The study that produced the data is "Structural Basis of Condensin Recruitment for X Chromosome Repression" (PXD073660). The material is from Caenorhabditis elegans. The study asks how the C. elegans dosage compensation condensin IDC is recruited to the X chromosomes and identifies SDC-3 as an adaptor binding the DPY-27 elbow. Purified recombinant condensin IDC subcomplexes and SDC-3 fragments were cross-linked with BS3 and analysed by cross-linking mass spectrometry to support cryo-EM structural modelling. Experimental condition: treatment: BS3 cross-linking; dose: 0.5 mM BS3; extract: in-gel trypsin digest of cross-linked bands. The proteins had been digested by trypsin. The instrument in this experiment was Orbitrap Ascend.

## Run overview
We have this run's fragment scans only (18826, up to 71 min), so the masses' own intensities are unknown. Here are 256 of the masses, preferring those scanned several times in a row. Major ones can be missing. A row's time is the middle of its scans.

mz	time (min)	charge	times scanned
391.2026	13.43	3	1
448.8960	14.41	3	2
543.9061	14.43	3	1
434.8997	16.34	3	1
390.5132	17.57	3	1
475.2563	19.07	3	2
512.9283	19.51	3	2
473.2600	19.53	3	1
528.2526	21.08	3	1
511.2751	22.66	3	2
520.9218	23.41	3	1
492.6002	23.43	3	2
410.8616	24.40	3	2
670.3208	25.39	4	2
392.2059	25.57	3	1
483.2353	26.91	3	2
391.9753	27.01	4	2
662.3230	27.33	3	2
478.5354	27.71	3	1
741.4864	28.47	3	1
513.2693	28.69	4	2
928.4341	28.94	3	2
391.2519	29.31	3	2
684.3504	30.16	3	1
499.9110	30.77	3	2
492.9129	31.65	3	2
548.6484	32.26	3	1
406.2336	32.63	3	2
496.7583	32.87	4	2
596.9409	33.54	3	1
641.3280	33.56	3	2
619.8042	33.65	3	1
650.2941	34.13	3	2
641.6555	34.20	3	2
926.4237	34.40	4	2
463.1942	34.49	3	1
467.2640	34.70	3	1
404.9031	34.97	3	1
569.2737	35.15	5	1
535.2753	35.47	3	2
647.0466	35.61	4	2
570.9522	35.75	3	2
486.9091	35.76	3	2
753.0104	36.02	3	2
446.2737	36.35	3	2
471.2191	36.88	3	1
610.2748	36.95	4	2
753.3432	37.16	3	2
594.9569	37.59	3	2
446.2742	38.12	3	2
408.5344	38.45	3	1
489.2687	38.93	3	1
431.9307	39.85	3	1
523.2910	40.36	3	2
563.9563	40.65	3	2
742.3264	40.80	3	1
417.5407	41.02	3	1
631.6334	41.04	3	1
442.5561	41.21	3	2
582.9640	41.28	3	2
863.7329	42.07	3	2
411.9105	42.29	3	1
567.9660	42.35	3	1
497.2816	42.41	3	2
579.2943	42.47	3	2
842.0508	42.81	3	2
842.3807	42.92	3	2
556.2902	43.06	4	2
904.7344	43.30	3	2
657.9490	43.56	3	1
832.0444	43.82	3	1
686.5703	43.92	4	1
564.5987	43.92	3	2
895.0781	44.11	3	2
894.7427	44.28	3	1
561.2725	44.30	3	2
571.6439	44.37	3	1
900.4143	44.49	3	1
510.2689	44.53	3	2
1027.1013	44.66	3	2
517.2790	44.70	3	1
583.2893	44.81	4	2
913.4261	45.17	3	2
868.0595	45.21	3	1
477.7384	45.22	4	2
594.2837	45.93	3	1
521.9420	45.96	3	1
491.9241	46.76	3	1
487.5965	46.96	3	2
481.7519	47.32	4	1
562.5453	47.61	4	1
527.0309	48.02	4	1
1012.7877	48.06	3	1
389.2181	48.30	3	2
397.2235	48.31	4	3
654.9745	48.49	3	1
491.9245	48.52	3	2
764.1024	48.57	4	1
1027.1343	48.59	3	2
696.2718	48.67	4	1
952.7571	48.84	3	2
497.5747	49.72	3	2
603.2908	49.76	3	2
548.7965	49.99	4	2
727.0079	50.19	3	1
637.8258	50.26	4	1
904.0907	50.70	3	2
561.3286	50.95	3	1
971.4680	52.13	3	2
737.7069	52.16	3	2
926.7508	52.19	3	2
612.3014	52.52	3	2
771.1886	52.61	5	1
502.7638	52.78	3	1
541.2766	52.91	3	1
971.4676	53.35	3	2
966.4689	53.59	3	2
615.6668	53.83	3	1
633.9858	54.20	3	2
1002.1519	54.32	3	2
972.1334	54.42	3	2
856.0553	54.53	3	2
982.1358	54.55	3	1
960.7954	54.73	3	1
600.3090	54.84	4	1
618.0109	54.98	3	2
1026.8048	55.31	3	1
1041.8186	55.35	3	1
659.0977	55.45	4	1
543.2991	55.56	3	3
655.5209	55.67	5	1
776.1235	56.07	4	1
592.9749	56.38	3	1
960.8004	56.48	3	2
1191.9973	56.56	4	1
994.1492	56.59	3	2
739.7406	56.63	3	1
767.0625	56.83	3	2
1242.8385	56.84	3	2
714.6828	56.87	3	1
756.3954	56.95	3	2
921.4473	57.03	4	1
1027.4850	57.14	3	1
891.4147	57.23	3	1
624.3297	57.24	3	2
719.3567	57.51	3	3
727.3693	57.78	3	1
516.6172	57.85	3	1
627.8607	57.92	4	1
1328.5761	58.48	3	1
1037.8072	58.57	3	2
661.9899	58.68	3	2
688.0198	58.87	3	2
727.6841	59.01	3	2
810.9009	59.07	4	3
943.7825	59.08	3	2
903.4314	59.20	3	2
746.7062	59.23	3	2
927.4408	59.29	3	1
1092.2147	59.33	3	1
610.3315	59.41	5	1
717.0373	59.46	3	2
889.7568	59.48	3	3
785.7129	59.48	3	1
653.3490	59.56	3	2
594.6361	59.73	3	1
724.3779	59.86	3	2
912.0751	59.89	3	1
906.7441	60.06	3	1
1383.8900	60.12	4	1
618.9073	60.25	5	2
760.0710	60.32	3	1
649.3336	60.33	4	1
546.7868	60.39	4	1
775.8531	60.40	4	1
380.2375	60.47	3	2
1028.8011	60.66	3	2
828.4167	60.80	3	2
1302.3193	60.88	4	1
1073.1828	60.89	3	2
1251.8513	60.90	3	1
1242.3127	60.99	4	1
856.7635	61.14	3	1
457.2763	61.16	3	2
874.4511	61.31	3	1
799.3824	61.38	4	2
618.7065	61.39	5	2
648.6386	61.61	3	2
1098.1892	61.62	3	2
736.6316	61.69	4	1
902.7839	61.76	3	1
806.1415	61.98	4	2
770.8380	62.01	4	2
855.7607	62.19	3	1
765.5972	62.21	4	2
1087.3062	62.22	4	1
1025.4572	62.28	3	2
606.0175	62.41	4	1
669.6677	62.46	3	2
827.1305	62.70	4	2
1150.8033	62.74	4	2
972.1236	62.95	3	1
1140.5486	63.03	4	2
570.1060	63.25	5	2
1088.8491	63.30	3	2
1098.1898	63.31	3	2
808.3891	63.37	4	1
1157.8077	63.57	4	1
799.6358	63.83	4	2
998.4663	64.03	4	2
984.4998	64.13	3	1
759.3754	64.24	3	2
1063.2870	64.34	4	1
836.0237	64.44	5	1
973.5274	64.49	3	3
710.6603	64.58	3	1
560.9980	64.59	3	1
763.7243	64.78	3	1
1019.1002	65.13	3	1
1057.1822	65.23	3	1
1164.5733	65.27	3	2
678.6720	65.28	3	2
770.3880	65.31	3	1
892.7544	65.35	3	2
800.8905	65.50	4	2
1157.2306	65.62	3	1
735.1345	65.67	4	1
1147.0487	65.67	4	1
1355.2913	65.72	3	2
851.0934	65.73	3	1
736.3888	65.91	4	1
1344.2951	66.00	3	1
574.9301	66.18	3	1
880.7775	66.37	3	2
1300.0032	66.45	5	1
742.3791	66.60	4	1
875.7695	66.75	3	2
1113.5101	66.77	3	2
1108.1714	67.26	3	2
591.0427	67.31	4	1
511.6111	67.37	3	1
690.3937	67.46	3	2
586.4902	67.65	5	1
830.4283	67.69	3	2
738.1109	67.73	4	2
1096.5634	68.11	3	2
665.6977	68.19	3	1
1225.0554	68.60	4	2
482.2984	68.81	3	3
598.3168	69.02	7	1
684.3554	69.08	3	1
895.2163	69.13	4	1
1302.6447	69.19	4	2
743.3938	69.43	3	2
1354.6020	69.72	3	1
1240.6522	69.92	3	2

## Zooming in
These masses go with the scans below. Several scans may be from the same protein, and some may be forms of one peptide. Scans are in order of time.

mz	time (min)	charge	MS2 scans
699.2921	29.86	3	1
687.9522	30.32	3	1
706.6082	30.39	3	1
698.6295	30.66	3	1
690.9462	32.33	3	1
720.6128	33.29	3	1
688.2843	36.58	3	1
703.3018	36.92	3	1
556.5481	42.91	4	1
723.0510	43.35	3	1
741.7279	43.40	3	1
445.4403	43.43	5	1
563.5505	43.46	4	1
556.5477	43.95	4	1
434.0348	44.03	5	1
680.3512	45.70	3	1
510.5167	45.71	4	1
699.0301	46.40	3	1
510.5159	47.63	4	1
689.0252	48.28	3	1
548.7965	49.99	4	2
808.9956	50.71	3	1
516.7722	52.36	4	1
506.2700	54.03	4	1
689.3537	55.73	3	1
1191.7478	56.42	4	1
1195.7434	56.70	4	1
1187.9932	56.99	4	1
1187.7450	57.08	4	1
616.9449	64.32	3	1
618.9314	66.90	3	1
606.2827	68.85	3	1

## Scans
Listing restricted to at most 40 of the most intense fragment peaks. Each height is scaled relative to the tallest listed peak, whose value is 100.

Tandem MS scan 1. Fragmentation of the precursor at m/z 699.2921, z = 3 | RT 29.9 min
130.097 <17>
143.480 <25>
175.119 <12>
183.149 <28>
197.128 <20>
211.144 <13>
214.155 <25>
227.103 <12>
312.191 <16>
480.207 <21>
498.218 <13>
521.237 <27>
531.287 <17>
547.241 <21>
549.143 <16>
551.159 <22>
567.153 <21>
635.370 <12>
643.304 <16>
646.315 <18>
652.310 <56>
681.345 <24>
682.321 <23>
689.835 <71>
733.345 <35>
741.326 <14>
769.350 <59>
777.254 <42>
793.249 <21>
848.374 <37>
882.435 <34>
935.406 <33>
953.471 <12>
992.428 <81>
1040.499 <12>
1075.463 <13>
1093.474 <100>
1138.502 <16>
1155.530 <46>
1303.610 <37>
Fragment annotation:
ion	m/z
y1	175.119
y4	531.287
y5	646.315
y6	733.345
y7	848.374
y8	935.406
y9	992.428
y10	1093.474
y10++	547.241
y12	1303.610
y12++	652.310
b4	567.153
b6	793.249
y10-H2O	1075.463
y12-H2O++	643.304
b4-H2O	549.143
int(PI-CO)	183.149
int(PI)	211.144
int(PE)	227.103
int(PIT)	312.191
Assignment: C[+57.0215]M[+31.9898]ENPEPITGSDSDENLR
Estimated probability: 0.85
Also possible: something else (0.15)

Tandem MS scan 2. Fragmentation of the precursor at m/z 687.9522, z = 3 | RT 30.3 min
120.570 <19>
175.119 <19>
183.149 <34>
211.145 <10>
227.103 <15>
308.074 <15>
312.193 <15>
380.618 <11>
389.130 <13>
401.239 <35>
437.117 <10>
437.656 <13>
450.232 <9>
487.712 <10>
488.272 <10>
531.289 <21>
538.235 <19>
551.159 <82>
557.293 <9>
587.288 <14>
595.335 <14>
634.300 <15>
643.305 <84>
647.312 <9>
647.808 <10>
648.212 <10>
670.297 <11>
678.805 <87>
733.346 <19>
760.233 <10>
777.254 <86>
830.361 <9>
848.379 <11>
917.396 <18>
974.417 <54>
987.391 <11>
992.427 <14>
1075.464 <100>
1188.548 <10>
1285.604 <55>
Against scan 1, the neutral mass is about 34.02 Da lighter. Recurring here: scan 1's y1, y4, y6 and y7.
Fragment annotation:
ion	m/z
y1	175.119
y4	531.289
y6	733.346
y7	848.379
y8	917.396
y9	974.417
y9++	487.712
y10	1075.464
y10++	538.235
y11	1188.548
y12	1285.604
y12++	643.305
b2	308.074
b3	437.117
b4	551.159
b5	648.212
b6	777.254
b8	987.391
y7-H2O	830.361
y12-H2O++	634.300
b6-NH3	760.233
int(PI-CO)	183.149
int(PI)	211.145
int(PE)	227.103
int(PIT)	312.193
Assignment: C[+57.0215]M[+15.9949]ENPEPITGS[-18.0106]DSDENLR
Estimated probability: 0.60
Also possible: C[+57.0215]M[+15.9949]ENPEPITGSD[-18.0106]SDENLR (0.25)

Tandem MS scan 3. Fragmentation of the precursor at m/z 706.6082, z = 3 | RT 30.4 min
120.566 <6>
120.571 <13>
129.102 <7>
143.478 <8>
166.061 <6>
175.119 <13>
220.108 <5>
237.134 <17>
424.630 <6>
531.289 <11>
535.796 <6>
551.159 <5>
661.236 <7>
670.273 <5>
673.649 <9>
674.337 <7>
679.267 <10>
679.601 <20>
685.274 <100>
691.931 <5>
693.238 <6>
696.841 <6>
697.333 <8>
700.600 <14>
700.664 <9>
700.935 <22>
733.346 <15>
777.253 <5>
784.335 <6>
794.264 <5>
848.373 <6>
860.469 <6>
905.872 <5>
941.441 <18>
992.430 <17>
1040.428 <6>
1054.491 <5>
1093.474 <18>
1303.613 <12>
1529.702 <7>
Relative to scan 1, the neutral mass is about 21.95 Da heavier. The peaks in common include that scan's y1, y4, y6, y7, y9, y10 and y12.
Fragment annotation:
ion	m/z
y1	175.119
y4	531.289
y6	733.346
y7	848.373
y9	992.430
y10	1093.474
y12	1303.613
y14++	784.335
y16++	905.872
b4	551.159
precursor-CH4SO+++	685.274
precursor-H2O+++	700.600
precursor-NH3+++	700.935
Assignment: C[+57.0215]M[+15.9949]ENPEPITGSDSDENLR plus a calcium ion in place of two protons (+37.947 Da), site not determined
Estimated probability: 0.90

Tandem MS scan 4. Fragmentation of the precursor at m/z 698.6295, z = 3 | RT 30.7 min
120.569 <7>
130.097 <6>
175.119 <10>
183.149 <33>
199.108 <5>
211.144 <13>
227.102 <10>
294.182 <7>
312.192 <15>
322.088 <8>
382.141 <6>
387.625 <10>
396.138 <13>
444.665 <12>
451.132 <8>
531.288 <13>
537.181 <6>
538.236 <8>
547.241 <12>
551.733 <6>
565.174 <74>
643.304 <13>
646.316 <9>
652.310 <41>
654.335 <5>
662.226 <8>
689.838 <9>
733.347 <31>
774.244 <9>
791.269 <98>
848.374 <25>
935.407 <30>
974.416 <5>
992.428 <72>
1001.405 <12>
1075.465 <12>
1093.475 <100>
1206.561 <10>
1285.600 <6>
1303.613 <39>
Relative to scan 3, the neutral mass is about 23.94 Da lighter. Recurring here: scan 3's y1, y4, y6, y7, y9, y10 and y12.
Fragment annotation:
ion	m/z
y1	175.119
y4	531.288
y5	646.316
y6	733.347
y7	848.374
y8	935.407
y9	992.428
y10	1093.475
y10++	547.241
y11	1206.561
y12	1303.613
y12++	652.310
b2	322.088
b3	451.132
b4	565.174
b5	662.226
b6	791.269
b8	1001.405
y9-H2O	974.416
y10-H2O	1075.465
y10-H2O++	538.236
y12-H2O	1285.600
y12-H2O++	643.304
b6-NH3	774.244
a4	537.181
int(PI-CO)	183.149
int(PE-CO)	199.108
int(PI)	211.144
int(PE)	227.102
int(PIT-H2O)	294.182
int(PIT)	312.192
Assignment: C[+71.0371]M[+15.9949]ENPEPITGSDSDENLR
Estimated probability: 0.90

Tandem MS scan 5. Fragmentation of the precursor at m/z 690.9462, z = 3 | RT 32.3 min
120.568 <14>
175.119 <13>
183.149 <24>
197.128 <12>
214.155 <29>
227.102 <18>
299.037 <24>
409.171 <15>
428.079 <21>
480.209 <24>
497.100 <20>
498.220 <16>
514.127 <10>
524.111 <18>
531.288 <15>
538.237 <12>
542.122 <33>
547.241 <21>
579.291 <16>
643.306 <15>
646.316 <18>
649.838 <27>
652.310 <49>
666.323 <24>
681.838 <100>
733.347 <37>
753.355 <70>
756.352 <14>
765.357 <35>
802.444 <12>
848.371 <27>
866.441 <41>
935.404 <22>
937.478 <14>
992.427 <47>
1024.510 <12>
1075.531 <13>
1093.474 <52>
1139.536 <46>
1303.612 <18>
Against scan 4, this peptide measures about 23.05 Da lighter. Recurring here: that scan's y6, y7, y8, y9, y10, y10++, y12 and y12++. Moved by the same mass: scan 4's b2 to 299.037, b3 to 428.079, b4 to 542.122.
Fragment annotation:
ion	m/z
y1	175.119
y4	531.288
y5	646.316
y6	733.347
y7	848.371
y8	935.404
y9	992.427
y10	1093.474
y10++	547.241
y12	1303.612
y12++	652.310
y14++	765.357
b2	299.037
b3	428.079
b4	542.122
y10-H2O++	538.237
y12-H2O++	643.306
y14-H2O++	756.352
b4-H2O	524.111
a4	514.127
int(PE)	227.102
Assignment: C[+47.9847]M[+15.9949]ENPEPITGSDSDENLR
Estimated probability: 0.90

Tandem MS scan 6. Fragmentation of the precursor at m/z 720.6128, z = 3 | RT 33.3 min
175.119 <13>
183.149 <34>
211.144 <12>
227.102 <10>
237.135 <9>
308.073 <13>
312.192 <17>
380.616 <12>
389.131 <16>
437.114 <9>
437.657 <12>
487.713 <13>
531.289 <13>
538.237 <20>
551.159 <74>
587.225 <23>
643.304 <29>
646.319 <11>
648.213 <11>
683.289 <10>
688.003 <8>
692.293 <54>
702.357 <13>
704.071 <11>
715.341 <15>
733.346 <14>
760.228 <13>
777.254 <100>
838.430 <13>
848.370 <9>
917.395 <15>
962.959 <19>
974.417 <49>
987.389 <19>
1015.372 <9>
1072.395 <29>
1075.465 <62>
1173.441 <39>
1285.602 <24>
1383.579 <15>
Against scan 3, the neutral mass is about 42.01 Da heavier. Recurring here: that scan's b4, y1, y4, y6 and y7.
Fragment annotation:
ion	m/z
y1	175.119
y4	531.289
y5	646.319
y6	733.346
y7	848.370
y8	1015.372
y9	1072.395
y10	1173.441
y10++	587.225
y12	1383.579
y12++	692.293
b2	308.073
b3	437.114
b4	551.159
b5	648.213
b6	777.254
b8	987.389
y6-H2O	715.341
y8-H3PO4	917.395
y9-H3PO4	974.417
y9-H3PO4++	487.713
y10-H3PO4	1075.465
y10-H3PO4++	538.237
y12-H3PO4	1285.602
y12-H3PO4++	643.304
y12-H2O++	683.289
b6-NH3	760.228
int(PI-CO)	183.149
int(PI)	211.144
int(PE)	227.102
int(PIT)	312.192
Assignment: C[+57.0215]M[+15.9949]ENPEPITGS[+79.9663]DSDENLR
Estimated probability: 0.95

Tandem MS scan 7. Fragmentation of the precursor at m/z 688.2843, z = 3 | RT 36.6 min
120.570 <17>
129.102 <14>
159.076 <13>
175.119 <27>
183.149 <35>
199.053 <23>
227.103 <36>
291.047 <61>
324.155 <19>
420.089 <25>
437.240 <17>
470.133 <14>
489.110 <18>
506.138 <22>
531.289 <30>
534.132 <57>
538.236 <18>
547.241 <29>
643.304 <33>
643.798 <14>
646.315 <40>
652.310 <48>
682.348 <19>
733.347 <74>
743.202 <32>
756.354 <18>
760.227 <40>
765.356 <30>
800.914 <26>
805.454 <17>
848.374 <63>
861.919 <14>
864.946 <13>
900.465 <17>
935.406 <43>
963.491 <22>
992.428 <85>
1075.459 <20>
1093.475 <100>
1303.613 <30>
Compared with scan 5, the neutral mass is about 7.99 Da lighter. The peaks in common include scan 5's y7, y8, y9, y10, y10++, y12, y12++ and y14++. Moved by the same mass: scan 5's b2 to 291.047, b3 to 420.089, b4 to 534.132.
Fragment annotation:
ion	m/z
y1	175.119
y4	531.289
y5	646.315
y6	733.347
y7	848.374
y8	935.406
y9	992.428
y10	1093.475
y10++	547.241
y12	1303.613
y12++	652.310
y14++	765.356
b2	291.047
b3	420.089
b4	534.132
b6	760.227
y10-H2O	1075.459
y10-H2O++	538.236
y12-H2O++	643.304
y12-NH3++	643.798
y14-H2O++	756.354
b4-CH4SO	470.133
b6-NH3	743.202
a4	506.138
int(TG)	159.076
int(PE)	227.103
int(PEP)	324.155
int(PEPI)	437.240
Assignment: C[+39.9949]M[+15.9949]ENPEPITGSDSDENLR
Estimated probability: 0.90

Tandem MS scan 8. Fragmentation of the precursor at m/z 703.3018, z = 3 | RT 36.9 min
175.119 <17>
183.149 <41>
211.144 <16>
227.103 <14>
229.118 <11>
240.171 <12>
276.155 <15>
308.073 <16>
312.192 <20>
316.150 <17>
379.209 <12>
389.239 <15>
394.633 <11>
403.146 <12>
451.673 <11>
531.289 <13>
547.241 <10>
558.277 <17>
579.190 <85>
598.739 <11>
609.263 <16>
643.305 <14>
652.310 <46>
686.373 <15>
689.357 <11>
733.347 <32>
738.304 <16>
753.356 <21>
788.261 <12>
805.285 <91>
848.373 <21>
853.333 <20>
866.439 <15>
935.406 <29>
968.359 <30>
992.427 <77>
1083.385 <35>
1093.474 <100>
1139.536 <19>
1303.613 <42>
Against scan 3, the neutral mass is about 9.92 Da lighter. Shared peaks include that scan's y1, y4, y6, y7, y9, y10 and y12.
Fragment annotation:
ion	m/z
y1	175.119
y4	531.289
y6	733.347
y7	848.373
y8	935.406
y9	992.427
y10	1093.474
y10++	547.241
y12	1303.613
y12++	652.310
b4	579.190
b6	805.285
y12-H2O++	643.305
b6-NH3	788.261
int(PI-CO)	183.149
int(PI)	211.144
int(PE)	227.103
int(PIT)	312.192
Assignment: [+28.0313]-C[+57.0215]M[+15.9949]ENPEPITGSDSDENLR
Estimated probability: 0.90

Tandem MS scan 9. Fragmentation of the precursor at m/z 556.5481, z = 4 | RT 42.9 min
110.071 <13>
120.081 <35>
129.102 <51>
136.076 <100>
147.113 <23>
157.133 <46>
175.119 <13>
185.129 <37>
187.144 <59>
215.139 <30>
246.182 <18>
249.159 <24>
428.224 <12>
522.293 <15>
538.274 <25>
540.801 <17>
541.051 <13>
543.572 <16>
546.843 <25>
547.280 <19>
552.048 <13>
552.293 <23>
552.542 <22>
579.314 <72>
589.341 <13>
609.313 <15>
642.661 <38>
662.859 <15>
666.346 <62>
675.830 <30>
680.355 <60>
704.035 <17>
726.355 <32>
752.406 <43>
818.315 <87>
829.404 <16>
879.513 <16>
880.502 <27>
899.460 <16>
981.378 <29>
Fragment annotation: no assignments
Assignment: none found

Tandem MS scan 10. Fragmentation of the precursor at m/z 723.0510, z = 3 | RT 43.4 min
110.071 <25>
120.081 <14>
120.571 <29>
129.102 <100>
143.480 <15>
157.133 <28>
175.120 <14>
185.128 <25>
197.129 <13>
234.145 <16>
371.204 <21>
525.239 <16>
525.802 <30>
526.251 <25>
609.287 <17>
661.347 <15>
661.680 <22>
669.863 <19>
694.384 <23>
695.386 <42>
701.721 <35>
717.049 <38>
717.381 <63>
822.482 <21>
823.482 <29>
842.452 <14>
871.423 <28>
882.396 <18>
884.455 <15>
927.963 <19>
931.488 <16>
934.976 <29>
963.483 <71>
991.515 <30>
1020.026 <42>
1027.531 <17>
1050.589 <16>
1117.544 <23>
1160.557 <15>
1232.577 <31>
Fragment annotation:
ion	m/z
y2	234.145
y3	371.204
y6	695.386
y7	842.452
y9	1117.544
y10	1232.577
y15++	871.423
y16++	927.963
y17++	963.483
y18++	1020.026
b8	822.482
b10	1050.589
b10++	525.802
y1-H2O	129.102
y17-CH4SO++	931.488
precursor-CH4SO+++	701.721
precursor-H2O+++	717.049
precursor-NH3+++	717.381
int(LA-CO)	157.133
int(LA)	185.128
imm. H	110.071
imm. F	120.081
Assignment: KLALTASHIN[+0.9840]QM[+15.9949]FPNIHSK
Estimated probability: 0.99

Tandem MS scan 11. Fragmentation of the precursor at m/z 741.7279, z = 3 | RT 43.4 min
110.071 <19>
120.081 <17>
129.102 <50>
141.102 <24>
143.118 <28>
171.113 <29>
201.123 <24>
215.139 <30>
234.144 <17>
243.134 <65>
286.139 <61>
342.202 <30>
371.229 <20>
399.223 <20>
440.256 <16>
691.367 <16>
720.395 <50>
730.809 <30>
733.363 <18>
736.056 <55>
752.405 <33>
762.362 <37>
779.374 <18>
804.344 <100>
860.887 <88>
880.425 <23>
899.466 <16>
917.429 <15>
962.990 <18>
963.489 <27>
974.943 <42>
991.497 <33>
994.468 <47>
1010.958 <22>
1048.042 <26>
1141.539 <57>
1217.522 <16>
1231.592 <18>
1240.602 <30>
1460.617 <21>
Fragment annotation:
ion	m/z
y2	234.144
y10	1231.592
y17++	991.497
y18++	1048.042
b8++	440.256
b12++	691.367
y1-H2O	129.102
precursor-CH4SO+++	720.395
precursor-NH3+++	736.056
imm. H	110.071
imm. F	120.081
Assignment: KLALTASH[+57.0215]INQM[+15.9949]FPNIHSK
Estimated probability: 0.25
Also possible: KLALTASHINQM[+15.9949]FPNIH[+57.0215]SK (0.10); something else (0.65)

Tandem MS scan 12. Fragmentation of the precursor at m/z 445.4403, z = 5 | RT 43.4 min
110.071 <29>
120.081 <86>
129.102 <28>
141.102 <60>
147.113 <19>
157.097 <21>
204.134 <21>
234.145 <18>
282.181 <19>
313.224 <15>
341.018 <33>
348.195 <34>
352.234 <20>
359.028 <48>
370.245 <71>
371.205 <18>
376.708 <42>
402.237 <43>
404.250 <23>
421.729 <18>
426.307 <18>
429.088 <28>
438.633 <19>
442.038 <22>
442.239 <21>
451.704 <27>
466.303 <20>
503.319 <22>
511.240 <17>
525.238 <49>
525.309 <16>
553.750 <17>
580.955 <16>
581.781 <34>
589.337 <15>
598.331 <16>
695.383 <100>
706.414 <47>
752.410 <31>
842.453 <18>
Fragment annotation:
ion	m/z
y1	147.113
y2	234.145
y3	371.205
y5	598.331
y6	695.383
y6++	348.195
y7	842.453
y7++	421.729
y15+++	580.955
b3	370.245
y1-H2O	129.102
b2-NH3	282.181
b2-H2O++	141.102
b3-H2O	352.234
b4-NH3	466.303
precursor-NH3^5	442.038
imm. H	110.071
imm. F	120.081
precursor-NH3^5 isotope	442.239
Assignment: [+57.0215]-KLALTASHINQM[+15.9949]FPNIHSK
Estimated probability: 0.20
Also possible: KLALTASH[+57.0215]INQM[+15.9949]FPNIHSK (0.10); something else (0.70)

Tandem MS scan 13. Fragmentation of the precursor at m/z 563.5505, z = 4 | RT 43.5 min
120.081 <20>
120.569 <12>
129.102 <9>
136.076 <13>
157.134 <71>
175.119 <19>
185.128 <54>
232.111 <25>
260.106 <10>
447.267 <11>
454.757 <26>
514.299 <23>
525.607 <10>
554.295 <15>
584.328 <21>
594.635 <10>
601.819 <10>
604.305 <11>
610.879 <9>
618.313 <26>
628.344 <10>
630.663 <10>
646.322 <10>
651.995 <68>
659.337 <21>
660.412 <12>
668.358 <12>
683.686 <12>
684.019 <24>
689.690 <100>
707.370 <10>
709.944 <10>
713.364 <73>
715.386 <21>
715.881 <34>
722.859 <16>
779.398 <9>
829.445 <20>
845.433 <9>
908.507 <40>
Fragment annotation:
ion	m/z
y1	175.119
y3	447.267
y4	584.328
y7	908.507
y7++	454.757
y11++	722.859
y12++	779.398
y14+++	594.635
y15+++	618.313
y16+++	651.995
y17+++	689.690
y18+++	713.364
b2	185.128
a2	157.134
imm. F	120.081
Assignment: LALTASHINQM[+15.9949]FPNIHSK[+57.0215]R
Estimated probability: 0.70
Also possible: something else (0.30)

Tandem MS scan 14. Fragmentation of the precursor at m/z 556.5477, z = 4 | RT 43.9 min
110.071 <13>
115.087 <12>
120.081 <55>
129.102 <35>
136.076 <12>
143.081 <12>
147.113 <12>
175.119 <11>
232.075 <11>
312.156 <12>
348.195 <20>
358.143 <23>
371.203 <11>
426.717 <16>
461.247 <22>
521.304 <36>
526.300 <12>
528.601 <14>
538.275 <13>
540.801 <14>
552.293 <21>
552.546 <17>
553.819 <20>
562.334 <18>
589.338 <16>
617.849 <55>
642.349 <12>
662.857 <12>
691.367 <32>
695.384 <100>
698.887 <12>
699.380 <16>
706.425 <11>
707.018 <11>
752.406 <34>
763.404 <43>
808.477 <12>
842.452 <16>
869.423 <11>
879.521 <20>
Fragment annotation:
ion	m/z
y1	147.113
y3	371.203
y6	695.384
y6++	348.195
y7	842.452
b10++	553.819
b11++	617.849
b12++	691.367
b12+++	461.247
y1-H2O	129.102
precursor-NH3++++	552.293
imm. H	110.071
imm. F	120.081
precursor-NH3++++ isotope	552.546
Assignment: KLALTASH[+57.0215]INQM[+15.9949]FPNIHSK
Estimated probability: 0.30
Also possible: something else (0.70)

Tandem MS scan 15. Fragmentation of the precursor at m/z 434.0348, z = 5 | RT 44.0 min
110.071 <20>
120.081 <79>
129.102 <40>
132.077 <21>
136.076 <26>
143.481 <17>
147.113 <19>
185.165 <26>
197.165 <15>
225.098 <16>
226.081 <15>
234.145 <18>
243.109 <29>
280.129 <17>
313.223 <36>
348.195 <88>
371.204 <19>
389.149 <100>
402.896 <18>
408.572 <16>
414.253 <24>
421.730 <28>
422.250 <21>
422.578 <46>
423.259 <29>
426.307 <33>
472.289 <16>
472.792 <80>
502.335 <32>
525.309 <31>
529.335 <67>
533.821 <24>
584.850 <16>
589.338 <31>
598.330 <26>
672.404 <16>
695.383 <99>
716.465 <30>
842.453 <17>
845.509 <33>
Against scan 10, this peptide measures about 0.99 Da lighter. Recurring here: scan 10's y2, y3, y6 and y7. Moved by the same mass, divided by the ion's charge: that scan's b10++ to 525.309.
Fragment annotation:
ion	m/z
y1	147.113
y2	234.145
y3	371.204
y5	598.330
y6	695.383
y6++	348.195
y7	842.453
y7++	421.730
b3	313.223
b4	426.307
b10++	525.309
b11++	589.338
y1-H2O	129.102
int(SH)	225.098
int(NQ)	243.109
imm. H	110.071
imm. F	120.081
Assignment: KLALTASHINQM[+15.9949]FPNIHSK
Estimated probability: 0.99

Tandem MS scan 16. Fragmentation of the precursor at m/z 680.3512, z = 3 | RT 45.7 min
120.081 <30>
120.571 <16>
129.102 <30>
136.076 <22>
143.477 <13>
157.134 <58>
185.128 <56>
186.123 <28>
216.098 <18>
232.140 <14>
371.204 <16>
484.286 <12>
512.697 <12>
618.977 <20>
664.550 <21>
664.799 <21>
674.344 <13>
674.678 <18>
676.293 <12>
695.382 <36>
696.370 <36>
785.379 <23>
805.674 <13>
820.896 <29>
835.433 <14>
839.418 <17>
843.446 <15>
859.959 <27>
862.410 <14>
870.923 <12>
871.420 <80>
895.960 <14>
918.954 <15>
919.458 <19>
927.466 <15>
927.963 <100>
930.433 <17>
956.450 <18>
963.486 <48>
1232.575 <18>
Against scan 10, this peptide measures about 128.10 Da lighter. Shared peaks include that scan's y3, y10, y15++, y16++ and y17++.
Fragment annotation:
ion	m/z
y3	371.204
y4	484.286
y6	696.370
y10	1232.575
y13++	785.379
y14++	820.896
y15++	871.420
y16++	927.963
y16+++	618.977
y17++	963.486
b2	185.128
y1-H2O	129.102
y15-CH4SO++	839.418
y15-H2O++	862.410
y16-CH4SO++	895.960
y16-H2O++	918.954
y16-NH3++	919.458
a2	157.134
precursor-H2O+++	674.344
precursor-NH3+++	674.678
imm. F	120.081
Assignment: LALTASHINQM[+15.9949]FPN[+0.9840]IHSK
Estimated probability: 0.85
Also possible: LALTASHIN[+0.9840]QM[+15.9949]FPNIHSK (0.05)

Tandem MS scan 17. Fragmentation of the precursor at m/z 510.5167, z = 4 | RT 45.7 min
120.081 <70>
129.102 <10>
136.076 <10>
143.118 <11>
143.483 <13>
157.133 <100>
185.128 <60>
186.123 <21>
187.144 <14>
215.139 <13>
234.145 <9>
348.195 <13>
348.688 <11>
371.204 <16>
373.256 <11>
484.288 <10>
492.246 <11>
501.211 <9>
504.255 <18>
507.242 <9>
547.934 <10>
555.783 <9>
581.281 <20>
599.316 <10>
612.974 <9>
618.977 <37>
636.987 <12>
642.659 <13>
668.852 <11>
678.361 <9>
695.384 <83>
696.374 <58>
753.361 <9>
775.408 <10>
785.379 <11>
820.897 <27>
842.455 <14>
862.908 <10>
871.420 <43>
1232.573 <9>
The same neutral mass as scan 16, at another charge and at about the same time. A modification may sit on another residue here, which would move the fragments between the two sites. Recurring here: scan 16's b2, y3, y4, y10, y13++, y14++, y15++ and y16+++.
Fragment annotation:
ion	m/z
y2	234.145
y3	371.204
y4	484.288
y6	695.384
y6++	348.195
y7	842.455
y10	1232.573
y13++	785.379
y14++	820.897
y15++	871.420
y15+++	581.281
y16+++	618.977
y17+++	642.659
b2	185.128
y1-H2O	129.102
y6-NH3	678.361
y15-NH3++	862.908
a2	157.133
int(LT-CO)	187.144
int(LT)	215.139
imm. F	120.081
Assignment: LALTASHIN[+0.9840]QM[+15.9949]FPNIHSK
Estimated probability: 0.65
Also possible: LALTASHINQ[+0.9840]M[+15.9949]FPNIHSK (0.30)

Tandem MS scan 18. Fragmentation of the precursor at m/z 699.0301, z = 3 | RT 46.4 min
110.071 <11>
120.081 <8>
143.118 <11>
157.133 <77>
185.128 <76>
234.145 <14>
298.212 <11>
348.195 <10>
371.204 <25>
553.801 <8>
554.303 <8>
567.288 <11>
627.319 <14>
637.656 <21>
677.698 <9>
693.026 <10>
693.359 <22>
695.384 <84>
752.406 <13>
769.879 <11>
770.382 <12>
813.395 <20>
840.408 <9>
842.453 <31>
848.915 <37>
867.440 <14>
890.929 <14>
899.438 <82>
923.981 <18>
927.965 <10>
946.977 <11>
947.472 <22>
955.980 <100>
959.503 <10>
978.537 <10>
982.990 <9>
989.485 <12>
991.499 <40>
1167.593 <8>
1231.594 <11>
Against scan 16, this peptide measures about 56.04 Da heavier. The peaks in common include that scan's b2 and y3. Moved by the same mass, divided by the ion's charge: that scan's y13++ to 813.395, y14++ to 848.915, y15++ to 899.438, y16++ to 955.980, y16+++ to 637.656.
Fragment annotation:
ion	m/z
y2	234.145
y3	371.204
y6	695.384
y6++	348.195
y7	842.453
y8	989.485
y10	1231.594
y12++	769.879
y13++	813.395
y14++	848.915
y15++	899.438
y16++	955.980
y16+++	637.656
y17++	991.499
b2	185.128
b3	298.212
b9	978.537
b10++	553.801
b11++	627.319
y10-CH4SO	1167.593
y14-NH3++	840.408
y15-CH4SO++	867.440
y15-NH3++	890.929
y16-CH4SO++	923.981
y16-H2O++	946.977
y16-NH3++	947.472
y17-CH4SO++	959.503
y17-NH3++	982.990
a2	157.133
precursor-CH4SO+++	677.698
precursor-H2O+++	693.026
precursor-NH3+++	693.359
imm. H	110.071
imm. F	120.081
b10++ isotope	554.303
y12++ isotope	770.382
Assignment: LALTASH[+57.0215]INQM[+15.9949]FPNIHSK
Estimated probability: 0.70
Also possible: something else (0.30)

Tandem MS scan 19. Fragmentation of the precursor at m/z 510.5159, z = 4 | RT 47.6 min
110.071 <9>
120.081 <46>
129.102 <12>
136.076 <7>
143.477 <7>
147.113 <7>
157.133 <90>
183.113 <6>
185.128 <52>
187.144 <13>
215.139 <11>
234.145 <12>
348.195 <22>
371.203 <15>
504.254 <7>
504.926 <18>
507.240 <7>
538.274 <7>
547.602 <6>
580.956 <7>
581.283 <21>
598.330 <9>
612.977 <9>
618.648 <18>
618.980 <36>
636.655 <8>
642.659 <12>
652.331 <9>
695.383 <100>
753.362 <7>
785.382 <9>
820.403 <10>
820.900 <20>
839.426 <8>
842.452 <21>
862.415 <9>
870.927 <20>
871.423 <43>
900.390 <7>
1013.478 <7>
Same neutral mass as scan 16, in a different charge state, but 2 min later. A modification may sit on another residue here, which would move the fragments between the two sites. Shared peaks include scan 16's b2, y3, y13++, y14++, y15++ and y16+++.
Fragment annotation:
ion	m/z
y1	147.113
y2	234.145
y3	371.203
y5	598.330
y6	695.383
y6++	348.195
y7	842.452
y13++	785.382
y14++	820.900
y14+++	547.602
y15++	871.423
y15+++	581.283
y16+++	618.980
y17+++	642.659
b2	185.128
y1-H2O	129.102
y15-CH4SO++	839.426
y15-H2O++	862.415
a2	157.133
int(LT-CO)	187.144
int(LT)	215.139
imm. H	110.071
imm. F	120.081
Assignment: LALTASHIN[+0.9840]QM[+15.9949]FPNIHSK
Estimated probability: 0.60
Also possible: LALTASHINQ[+0.9840]M[+15.9949]FPNIHSK (0.30)

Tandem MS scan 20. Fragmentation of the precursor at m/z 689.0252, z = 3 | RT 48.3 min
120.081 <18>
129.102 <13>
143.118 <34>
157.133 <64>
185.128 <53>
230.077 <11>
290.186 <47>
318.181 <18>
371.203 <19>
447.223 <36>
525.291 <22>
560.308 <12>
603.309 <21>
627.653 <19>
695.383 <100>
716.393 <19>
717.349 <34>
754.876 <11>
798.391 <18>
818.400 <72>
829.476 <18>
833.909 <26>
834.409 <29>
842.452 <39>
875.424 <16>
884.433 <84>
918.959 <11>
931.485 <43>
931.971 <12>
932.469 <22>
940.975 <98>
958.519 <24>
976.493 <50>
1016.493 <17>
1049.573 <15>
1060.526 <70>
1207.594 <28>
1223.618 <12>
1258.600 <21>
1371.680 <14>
Fragment annotation: no assignments
Assignment: no reliable match

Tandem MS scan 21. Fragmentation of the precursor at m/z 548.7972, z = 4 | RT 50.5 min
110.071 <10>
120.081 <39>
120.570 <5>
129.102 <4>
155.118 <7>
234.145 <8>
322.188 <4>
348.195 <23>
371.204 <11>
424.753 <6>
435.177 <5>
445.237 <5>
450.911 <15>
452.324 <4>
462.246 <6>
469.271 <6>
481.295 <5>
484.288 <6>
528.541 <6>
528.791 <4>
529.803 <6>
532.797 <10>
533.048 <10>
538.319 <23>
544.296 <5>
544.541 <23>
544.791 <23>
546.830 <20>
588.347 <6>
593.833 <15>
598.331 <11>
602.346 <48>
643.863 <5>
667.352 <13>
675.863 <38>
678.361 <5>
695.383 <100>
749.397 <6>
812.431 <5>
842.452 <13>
Compared with scan 15, this peptide measures about 26.02 Da heavier. Recurring here: that scan's y2, y3, y5, y6, y6++ and y7. Moved by the same mass, divided by the ion's charge: scan 15's b4 to 452.324, b10++ to 538.319, b11++ to 602.346.
Fragment annotation:
ion	m/z
y2	234.145
y3	371.204
y4	484.288
y5	598.331
y6	695.383
y6++	348.195
y7	842.452
b1	155.118
b4	452.324
b8++	424.753
b9++	481.295
b10++	538.319
b11++	602.346
b12++	675.863
b12+++	450.911
b13++	749.397
y1-H2O	129.102
y6-NH3	678.361
b10-NH3++	529.803
b11-NH3++	593.833
b12-NH3++	667.352
precursor-CH4SO++++	532.797
precursor-H2O++++	544.296
precursor-NH3++++	544.541
int(PNIH)	462.246
imm. H	110.071
imm. F	120.081
precursor-CH4SO++++ isotope	533.048
precursor-NH3++++ isotope	544.791
Assignment: [+26.0157]-KLALTASHINQM[+15.9949]FPNIHSK
Estimated probability: 0.85
Also possible: something else (0.15)

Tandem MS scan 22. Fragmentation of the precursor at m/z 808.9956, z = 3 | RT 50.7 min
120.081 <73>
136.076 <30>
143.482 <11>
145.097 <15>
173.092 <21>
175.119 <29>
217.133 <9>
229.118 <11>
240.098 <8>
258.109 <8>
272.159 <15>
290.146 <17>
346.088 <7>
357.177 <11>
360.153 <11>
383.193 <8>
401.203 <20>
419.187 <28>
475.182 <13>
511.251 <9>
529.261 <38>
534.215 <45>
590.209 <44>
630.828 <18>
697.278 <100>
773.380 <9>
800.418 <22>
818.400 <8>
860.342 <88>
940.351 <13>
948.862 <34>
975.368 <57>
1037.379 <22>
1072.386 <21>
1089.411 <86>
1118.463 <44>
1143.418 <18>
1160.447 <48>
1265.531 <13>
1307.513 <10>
Fragment annotation:
ion	m/z
y1	175.119
y2	290.146
y3	419.187
y4	534.215
y5	697.278
y6	860.342
y7	975.368
y8	1089.411
y9	1160.447
y10	1307.513
y15++	948.862
b2	173.092
b3	272.159
b4	401.203
b5	529.261
b7	773.380
b10	1118.463
b11	1265.531
y8-NH3	1072.386
y9-NH3	1143.418
y15-NH3++	940.351
b4-H2O	383.193
b5-H2O	511.251
a2	145.097
int(VE)	229.118
int(EQ-H2O)	240.098
int(EQ)	258.109
int(DDD)	346.088
int(VEQ)	357.177
int(PFD)	360.153
int(PFDD)	475.182
int(PFDDD)	590.209
imm. F	120.081
imm. Y	136.076
Assignment: TAVEQPFDDDFANDYYDEDR
Estimated probability: 0.99

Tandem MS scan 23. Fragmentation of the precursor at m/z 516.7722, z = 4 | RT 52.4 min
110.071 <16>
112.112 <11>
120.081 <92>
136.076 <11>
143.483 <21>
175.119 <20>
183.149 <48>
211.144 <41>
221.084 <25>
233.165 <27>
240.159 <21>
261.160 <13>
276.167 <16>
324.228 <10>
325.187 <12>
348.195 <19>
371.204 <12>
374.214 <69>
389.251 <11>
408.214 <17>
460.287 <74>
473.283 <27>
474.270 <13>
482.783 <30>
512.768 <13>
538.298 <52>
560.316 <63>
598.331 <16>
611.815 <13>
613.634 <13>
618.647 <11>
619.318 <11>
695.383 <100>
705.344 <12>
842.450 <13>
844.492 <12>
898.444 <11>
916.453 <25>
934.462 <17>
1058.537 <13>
Fragment annotation:
ion	m/z
y3	371.204
y5	598.331
y6	695.383
y6++	348.195
y7	842.450
y16+++	618.647
b2	211.144
b3	324.228
b9++	474.270
b10++	538.298
b11++	611.815
a1	112.112
a2	183.149
int(PNI)	325.187
imm. H	110.071
imm. F	120.081
Assignment: [+26.0157]-LALTASHINQM[+15.9949]FPNIHSK
Estimated probability: 0.35
Also possible: something else (0.65)

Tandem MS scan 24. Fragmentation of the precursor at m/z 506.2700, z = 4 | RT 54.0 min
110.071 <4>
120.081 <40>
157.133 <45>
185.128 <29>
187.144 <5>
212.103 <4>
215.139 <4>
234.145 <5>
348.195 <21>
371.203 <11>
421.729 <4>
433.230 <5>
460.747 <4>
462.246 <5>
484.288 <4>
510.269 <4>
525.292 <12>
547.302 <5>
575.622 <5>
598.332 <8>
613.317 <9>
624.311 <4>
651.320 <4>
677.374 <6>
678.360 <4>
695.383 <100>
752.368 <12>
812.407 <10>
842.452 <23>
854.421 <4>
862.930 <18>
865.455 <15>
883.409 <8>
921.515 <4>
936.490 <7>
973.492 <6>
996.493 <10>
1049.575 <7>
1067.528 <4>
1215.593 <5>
Compared with scan 16, the neutral mass is about 16.98 Da lighter. Recurring here: that scan's b2, y3 and y4. Moved by the same mass, divided by the ion's charge: that scan's y10 to 1215.593, y14++ to 812.407, y15++ to 862.930, y16+++ to 613.317.
Fragment annotation:
ion	m/z
y2	234.145
y3	371.203
y4	484.288
y5	598.332
y6	695.383
y6++	348.195
y7	842.452
y7++	421.729
y8	973.492
y10	1215.593
y14++	812.407
y15++	862.930
y15+++	575.622
y16+++	613.317
b2	185.128
b9	921.515
b10	1049.575
b10++	525.292
y6-H2O	677.374
y6-NH3	678.360
y15-NH3++	854.421
a2	157.133
int(LT-CO)	187.144
int(PN)	212.103
int(LT)	215.139
int(PNIH)	462.246
imm. H	110.071
imm. F	120.081
Assignment: LALTASHINQMFPNIHSK
Estimated probability: 0.99

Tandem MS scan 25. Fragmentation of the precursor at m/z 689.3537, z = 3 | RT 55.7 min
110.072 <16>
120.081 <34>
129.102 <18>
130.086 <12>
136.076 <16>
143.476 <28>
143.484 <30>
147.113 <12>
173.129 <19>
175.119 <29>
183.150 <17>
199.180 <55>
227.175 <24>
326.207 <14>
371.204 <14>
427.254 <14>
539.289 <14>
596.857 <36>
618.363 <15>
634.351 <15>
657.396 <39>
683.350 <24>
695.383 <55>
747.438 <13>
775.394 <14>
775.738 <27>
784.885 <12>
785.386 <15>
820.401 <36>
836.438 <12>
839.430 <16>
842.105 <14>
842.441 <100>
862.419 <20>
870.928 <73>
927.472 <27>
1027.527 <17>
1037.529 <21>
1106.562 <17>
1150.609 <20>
Relative to scan 24, this peptide measures about 43.99 Da heavier. Recurring here: that scan's y3, y6 and y7.
Fragment annotation:
ion	m/z
y1	147.113
y3	371.204
y6	695.383
y7	842.441
y13++	784.885
y14++	820.401
y15++	870.928
y16++	927.472
b3	326.207
b4	427.254
b10++	539.289
y1-H2O	129.102
y1-NH3	130.086
y15-NH3++	862.419
b15-H2O++	839.430
precursor-H2O+++	683.350
imm. H	110.072
imm. F	120.081
y13++ isotope	785.386
Assignment: [+27.9949]-LALTASHINQM[+15.9949]FPNIHSK
Estimated probability: 0.85
Also possible: something else (0.15)

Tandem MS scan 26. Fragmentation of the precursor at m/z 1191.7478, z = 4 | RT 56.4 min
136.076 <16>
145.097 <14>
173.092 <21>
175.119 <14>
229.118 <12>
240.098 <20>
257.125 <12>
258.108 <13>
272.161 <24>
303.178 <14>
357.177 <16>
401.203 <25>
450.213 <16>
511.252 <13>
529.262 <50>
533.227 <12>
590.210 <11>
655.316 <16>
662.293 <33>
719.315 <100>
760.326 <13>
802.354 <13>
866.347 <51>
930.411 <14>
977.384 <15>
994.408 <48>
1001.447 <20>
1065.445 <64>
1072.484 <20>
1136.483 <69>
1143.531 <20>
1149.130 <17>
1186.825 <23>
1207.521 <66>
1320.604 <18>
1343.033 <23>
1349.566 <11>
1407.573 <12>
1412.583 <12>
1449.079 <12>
Relative to scan 22, the neutral mass is about 2339.00 Da heavier. Shared peaks include scan 22's b2, b3, b4, b5 and y1.
Fragment annotation:
ion	m/z
y1	175.119
y2	303.178
y3	450.213
y5	662.293
y6	719.315
y7	866.347
y8	994.408
y9	1065.445
y9++	533.227
y10	1136.483
y11	1207.521
y12	1320.604
y35+++	1412.583
b2	173.092
b3	272.161
b4	401.203
b5	529.262
b22++	1343.033
y6-CH4SO	655.316
y7-CH4SO	802.354
y8-CH4SO	930.411
y8-NH3	977.384
y9-CH4SO	1001.447
y10-CH4SO	1072.484
b5-H2O	511.252
a2	145.097
int(VE)	229.118
int(EQ-H2O)	240.098
int(QQ)	257.125
int(EQ)	258.108
int(VEQ)	357.177
int(PFDDD)	590.210
int(PNYEQQ)	760.326
imm. Y	136.076
Assignment: TAVEQPFDDDFANDYYDEDRYDPNYEQQLAAAQM[+15.9949]GPDM[+15.9949]QR
Estimated probability: 0.90

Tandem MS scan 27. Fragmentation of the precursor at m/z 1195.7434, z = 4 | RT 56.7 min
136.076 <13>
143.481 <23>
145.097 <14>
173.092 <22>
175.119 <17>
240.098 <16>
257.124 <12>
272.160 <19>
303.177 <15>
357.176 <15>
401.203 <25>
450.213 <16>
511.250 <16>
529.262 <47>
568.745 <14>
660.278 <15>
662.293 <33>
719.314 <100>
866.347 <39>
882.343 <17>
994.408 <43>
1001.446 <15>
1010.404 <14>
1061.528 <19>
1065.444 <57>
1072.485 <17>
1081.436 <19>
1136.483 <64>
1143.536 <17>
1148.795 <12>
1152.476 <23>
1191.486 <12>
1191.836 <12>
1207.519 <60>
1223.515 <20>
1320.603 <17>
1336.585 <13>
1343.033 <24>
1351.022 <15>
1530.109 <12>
Fragment annotation:
ion	m/z
y1	175.119
y2	303.177
y3	450.213
y5	662.293
y6	719.314
y7	882.343
y8	1010.404
y9	1081.436
y10	1152.476
y11	1223.515
y28+++	1148.795
b2	173.092
b3	272.160
b4	401.203
b5	529.262
b22++	1343.033
b25++	1530.109
b5-H2O	511.250
a2	145.097
precursor-NH3++++	1191.486
int(QQ)	257.124
int(VEQ)	357.176
imm. Y	136.076
Assignment: TAVEQPFDDDFANDYYDEDRYDPNYEQQLAAAQM[+31.9898]GPDM[+15.9949]QR
Estimated probability: 0.40
Also possible: something else (0.60)

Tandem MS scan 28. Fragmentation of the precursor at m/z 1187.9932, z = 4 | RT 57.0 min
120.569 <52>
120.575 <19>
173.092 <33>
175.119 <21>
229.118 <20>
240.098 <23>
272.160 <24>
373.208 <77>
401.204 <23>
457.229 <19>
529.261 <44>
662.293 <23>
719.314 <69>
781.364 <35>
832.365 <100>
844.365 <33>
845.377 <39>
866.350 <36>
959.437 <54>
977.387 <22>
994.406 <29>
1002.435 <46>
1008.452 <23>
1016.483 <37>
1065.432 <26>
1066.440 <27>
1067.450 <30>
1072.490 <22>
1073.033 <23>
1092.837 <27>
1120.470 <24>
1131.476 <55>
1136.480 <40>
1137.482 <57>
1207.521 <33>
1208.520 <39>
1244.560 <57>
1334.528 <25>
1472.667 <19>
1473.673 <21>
Fragment annotation:
ion	m/z
y1	175.119
y5	662.293
y6	719.314
y10	1120.470
y15++	845.377
b2	173.092
b3	272.160
b4	401.204
b5	529.261
b22-NH3++	1334.528
a4	373.208
Assignment: TAVEQPFDDDFANDYYDEDRYDPN[+0.9840]YEQQLAAAQMGPDM[+15.9949]QR
Estimated probability: 0.15
Also possible: TAVEQPFDDDFAN[+0.9840]DYYDEDRYDPNYEQQLAAAQMGPDM[+15.9949]QR (0.15); TAVEQPFDDDFANDYYDEDRYDPNYEQQ[+0.9840]LAAAQMGPDM[+15.9949]QR (0.10); TAVEQPFDDDFANDYYDEDRYDPNYEQ[+0.9840]QLAAAQMGPDM[+15.9949]QR (0.05); something else (0.55)

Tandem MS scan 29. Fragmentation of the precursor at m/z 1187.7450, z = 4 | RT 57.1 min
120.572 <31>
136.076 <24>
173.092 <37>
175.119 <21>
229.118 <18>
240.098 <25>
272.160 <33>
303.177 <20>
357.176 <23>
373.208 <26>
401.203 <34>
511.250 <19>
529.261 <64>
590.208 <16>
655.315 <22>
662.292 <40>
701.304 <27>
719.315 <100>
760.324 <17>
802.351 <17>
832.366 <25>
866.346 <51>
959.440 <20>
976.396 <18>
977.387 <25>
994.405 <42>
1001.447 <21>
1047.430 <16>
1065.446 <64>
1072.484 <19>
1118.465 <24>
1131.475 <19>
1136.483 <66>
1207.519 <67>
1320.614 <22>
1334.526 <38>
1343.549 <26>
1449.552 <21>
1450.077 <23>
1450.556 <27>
Against scan 26, this peptide measures about 16.01 Da lighter. Shared peaks include scan 26's b2, b3, b4, b5, y1, y2, y5 and y6.
Fragment annotation:
ion	m/z
y1	175.119
y2	303.177
y5	662.292
y6	719.315
b2	173.092
b3	272.160
b4	401.203
b5	529.261
b10	1118.465
y6-CH4SO	655.315
y6-H2O	701.304
b5-H2O	511.250
b22-NH3++	1334.526
a4	373.208
int(VEQ)	357.176
int(PFDDD)	590.208
int(PNYEQQ)	760.324
imm. Y	136.076
Assignment: TAVEQPFDDDFANDYYDEDRYDPNYEQQLAAAQMGPDM[+15.9949]QR
Estimated probability: 0.60
Also possible: something else (0.40)

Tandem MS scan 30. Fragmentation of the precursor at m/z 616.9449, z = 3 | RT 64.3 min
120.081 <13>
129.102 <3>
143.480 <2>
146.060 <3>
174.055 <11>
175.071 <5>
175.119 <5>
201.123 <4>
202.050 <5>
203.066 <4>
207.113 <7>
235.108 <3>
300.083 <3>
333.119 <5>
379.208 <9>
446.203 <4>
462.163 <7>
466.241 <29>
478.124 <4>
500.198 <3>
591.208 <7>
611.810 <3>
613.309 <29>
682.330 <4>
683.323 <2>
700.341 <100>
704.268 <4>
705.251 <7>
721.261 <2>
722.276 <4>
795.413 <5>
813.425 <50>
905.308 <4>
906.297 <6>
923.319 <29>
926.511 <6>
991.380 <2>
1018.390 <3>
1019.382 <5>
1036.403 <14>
Fragment annotation:
ion	m/z
y1	175.119
y3	379.208
y4	466.241
y5	613.309
y6	700.341
y7	813.425
y8	926.511
b2	203.066
b4	478.124
b5	591.208
b6	705.251
b7	923.319
b8	1036.403
y6-H2O	682.330
y7-H2O	795.413
b3-H2O	300.083
b7-H2O	905.308
b7-NH3	906.297
b8-H2O	1018.390
b8-NH3	1019.382
a2	175.071
int(LS)	201.123
int(SF-CO)	207.113
int(SF)	235.108
int(NW[+31.9898])	333.119
int(LNW[+31.9898])	446.203
imm. F	120.081
Assignment: DSDC[+57.0215]LNW[+31.9898]LLSFSGFR
Estimated probability: 0.90

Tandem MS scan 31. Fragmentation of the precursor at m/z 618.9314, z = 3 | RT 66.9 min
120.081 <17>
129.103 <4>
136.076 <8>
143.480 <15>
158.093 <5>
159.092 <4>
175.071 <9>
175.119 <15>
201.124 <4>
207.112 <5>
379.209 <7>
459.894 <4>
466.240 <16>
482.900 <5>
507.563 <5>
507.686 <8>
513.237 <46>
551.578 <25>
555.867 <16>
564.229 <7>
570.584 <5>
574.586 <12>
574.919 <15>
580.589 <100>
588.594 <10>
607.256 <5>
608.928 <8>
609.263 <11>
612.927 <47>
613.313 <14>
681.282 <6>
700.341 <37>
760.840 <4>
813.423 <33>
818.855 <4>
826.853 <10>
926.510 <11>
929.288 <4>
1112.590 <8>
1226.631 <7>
Compared with scan 30, the neutral mass is about 5.96 Da heavier. The peaks in common include that scan's y1, y3, y4, y5, y6, y7 and y8.
Fragment annotation:
ion	m/z
y1	175.119
y3	379.209
y4	466.240
y5	613.313
y6	700.341
y7	813.423
y8	926.510
y9	1112.590
y10	1226.631
y13+++	551.578
y14+++	580.589
y1-NH3	158.093
a2	175.071
precursor-H2O+++	612.927
int(LS)	201.124
imm. F	120.081
imm. W	159.092
Assignment: DSDC[+57.0215]LNWLLSFSGFR and a calcium ion in place of two protons (+37.947 Da), position not fixed by the fragments
Estimated probability: 0.90

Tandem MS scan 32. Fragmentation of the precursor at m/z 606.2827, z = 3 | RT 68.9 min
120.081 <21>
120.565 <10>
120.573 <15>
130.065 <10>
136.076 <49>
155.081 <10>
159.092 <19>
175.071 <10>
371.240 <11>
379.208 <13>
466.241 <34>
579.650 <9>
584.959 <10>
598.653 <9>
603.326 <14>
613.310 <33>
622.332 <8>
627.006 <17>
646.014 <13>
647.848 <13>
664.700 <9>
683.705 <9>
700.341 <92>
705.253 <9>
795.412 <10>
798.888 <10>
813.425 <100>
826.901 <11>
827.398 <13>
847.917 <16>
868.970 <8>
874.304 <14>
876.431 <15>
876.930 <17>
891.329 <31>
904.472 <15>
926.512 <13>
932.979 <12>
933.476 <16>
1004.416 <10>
Relative to scan 30, the neutral mass is about 31.99 Da lighter. The peaks in common include that scan's b6, y3, y4, y5, y6, y7 and y8. Shifted by that mass: scan 30's b7 to 891.329, b8 to 1004.416.
Fragment annotation:
ion	m/z
y3	379.208
y4	466.241
y5	613.310
y6	700.341
y7	813.425
y8	926.512
b6	705.253
b7	891.329
b8	1004.416
y7-H2O	795.412
y13-H2O++	798.888
b7-NH3	874.304
a2	175.071
imm. F	120.081
imm. W	159.092
Assignment: DSDC[+57.0215]LNWLLSFSGFR
Estimated probability: 0.99

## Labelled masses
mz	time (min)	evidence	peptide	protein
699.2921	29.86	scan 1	C[+57.0215]M[+31.9898]ENPEPITGSDSDENLR	dpy-26
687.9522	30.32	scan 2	C[+57.0215]M[+15.9949]ENPEPITGS[-18.0106]DSDENLR (site uncertain)	dpy-26
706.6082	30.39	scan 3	C[+57.0215]M[+15.9949]ENPEPITGSDSDENLR, carrying a calcium ion in place of two protons (+37.947 Da) at an undetermined site	dpy-26
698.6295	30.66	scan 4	C[+71.0371]M[+15.9949]ENPEPITGSDSDENLR	dpy-26
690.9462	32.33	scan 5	C[+47.9847]M[+15.9949]ENPEPITGSDSDENLR	dpy-26
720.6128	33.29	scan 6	C[+57.0215]M[+15.9949]ENPEPITGS[+79.9663]DSDENLR	dpy-26
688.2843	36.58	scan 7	C[+39.9949]M[+15.9949]ENPEPITGSDSDENLR	dpy-26
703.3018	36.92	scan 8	[+28.0313]-C[+57.0215]M[+15.9949]ENPEPITGSDSDENLR	dpy-26
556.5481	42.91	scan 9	not assigned	-
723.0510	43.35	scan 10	KLALTASHIN[+0.9840]QM[+15.9949]FPNIHSK	dpy-26
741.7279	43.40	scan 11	KLALTASH[+57.0215]INQM[+15.9949]FPNIHSK (only a guess)	dpy-26, if the peptide is right
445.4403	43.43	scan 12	[+57.0215]-KLALTASHINQM[+15.9949]FPNIHSK (only a guess)	dpy-26, if the peptide is right
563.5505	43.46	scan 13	LALTASHINQM[+15.9949]FPNIHSK[+57.0215]R (uncertain)	dpy-26, if the peptide is right
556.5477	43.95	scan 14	KLALTASH[+57.0215]INQM[+15.9949]FPNIHSK (only a guess)	dpy-26, if the peptide is right
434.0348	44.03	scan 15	KLALTASHINQM[+15.9949]FPNIHSK	dpy-26
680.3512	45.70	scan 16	LALTASHINQM[+15.9949]FPN[+0.9840]IHSK (site uncertain)	dpy-26
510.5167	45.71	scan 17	LALTASHIN[+0.9840]QM[+15.9949]FPNIHSK (site uncertain)	dpy-26
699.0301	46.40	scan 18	LALTASH[+57.0215]INQM[+15.9949]FPNIHSK (uncertain)	dpy-26, if the peptide is right
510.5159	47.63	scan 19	LALTASHIN[+0.9840]QM[+15.9949]FPNIHSK (site uncertain)	dpy-26
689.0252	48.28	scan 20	not assigned	-
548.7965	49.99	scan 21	[+26.0157]-KLALTASHINQM[+15.9949]FPNIHSK	dpy-26
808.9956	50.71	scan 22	TAVEQPFDDDFANDYYDEDR	dpy-26
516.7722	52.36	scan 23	[+26.0157]-LALTASHINQM[+15.9949]FPNIHSK (only a guess)	dpy-26, if the peptide is right
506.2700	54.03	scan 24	LALTASHINQMFPNIHSK	dpy-26
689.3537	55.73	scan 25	[+27.9949]-LALTASHINQM[+15.9949]FPNIHSK	dpy-26
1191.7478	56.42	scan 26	TAVEQPFDDDFANDYYDEDRYDPNYEQQLAAAQM[+15.9949]GPDM[+15.9949]QR	dpy-26
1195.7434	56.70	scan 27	TAVEQPFDDDFANDYYDEDRYDPNYEQQLAAAQM[+31.9898]GPDM[+15.9949]QR (only a guess)	dpy-26, if the peptide is right
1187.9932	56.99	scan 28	TAVEQPFDDDFANDYYDEDRYDPN[+0.9840]YEQQLAAAQMGPDM[+15.9949]QR (only a guess)	dpy-26, if the peptide is right
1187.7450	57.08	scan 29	TAVEQPFDDDFANDYYDEDRYDPNYEQQLAAAQMGPDM[+15.9949]QR (uncertain)	dpy-26, if the peptide is right
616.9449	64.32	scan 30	DSDC[+57.0215]LNW[+31.9898]LLSFSGFR	dpy-26
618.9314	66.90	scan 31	DSDC[+57.0215]LNWLLSFSGFR with a calcium ion in place of two protons (+37.947 Da); the site is not settled	dpy-26
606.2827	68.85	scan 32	DSDC[+57.0215]LNWLLSFSGFR	dpy-26

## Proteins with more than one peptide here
- Scans 1, 2, 3, 4, 5, 6, 7, 8, 10, 15, 16, 17, 19, 21, 22, 24, 25, 26, 30, 31 and 32: 6 peptides of Condensin complex subunit dpy-26 (dpy-26, G5EGE9). These scans cover residues 885-976 of its 1263 residues. Scans 11, 12, 13, 14, 18, 23, 27, 28 and 29 may belong here too.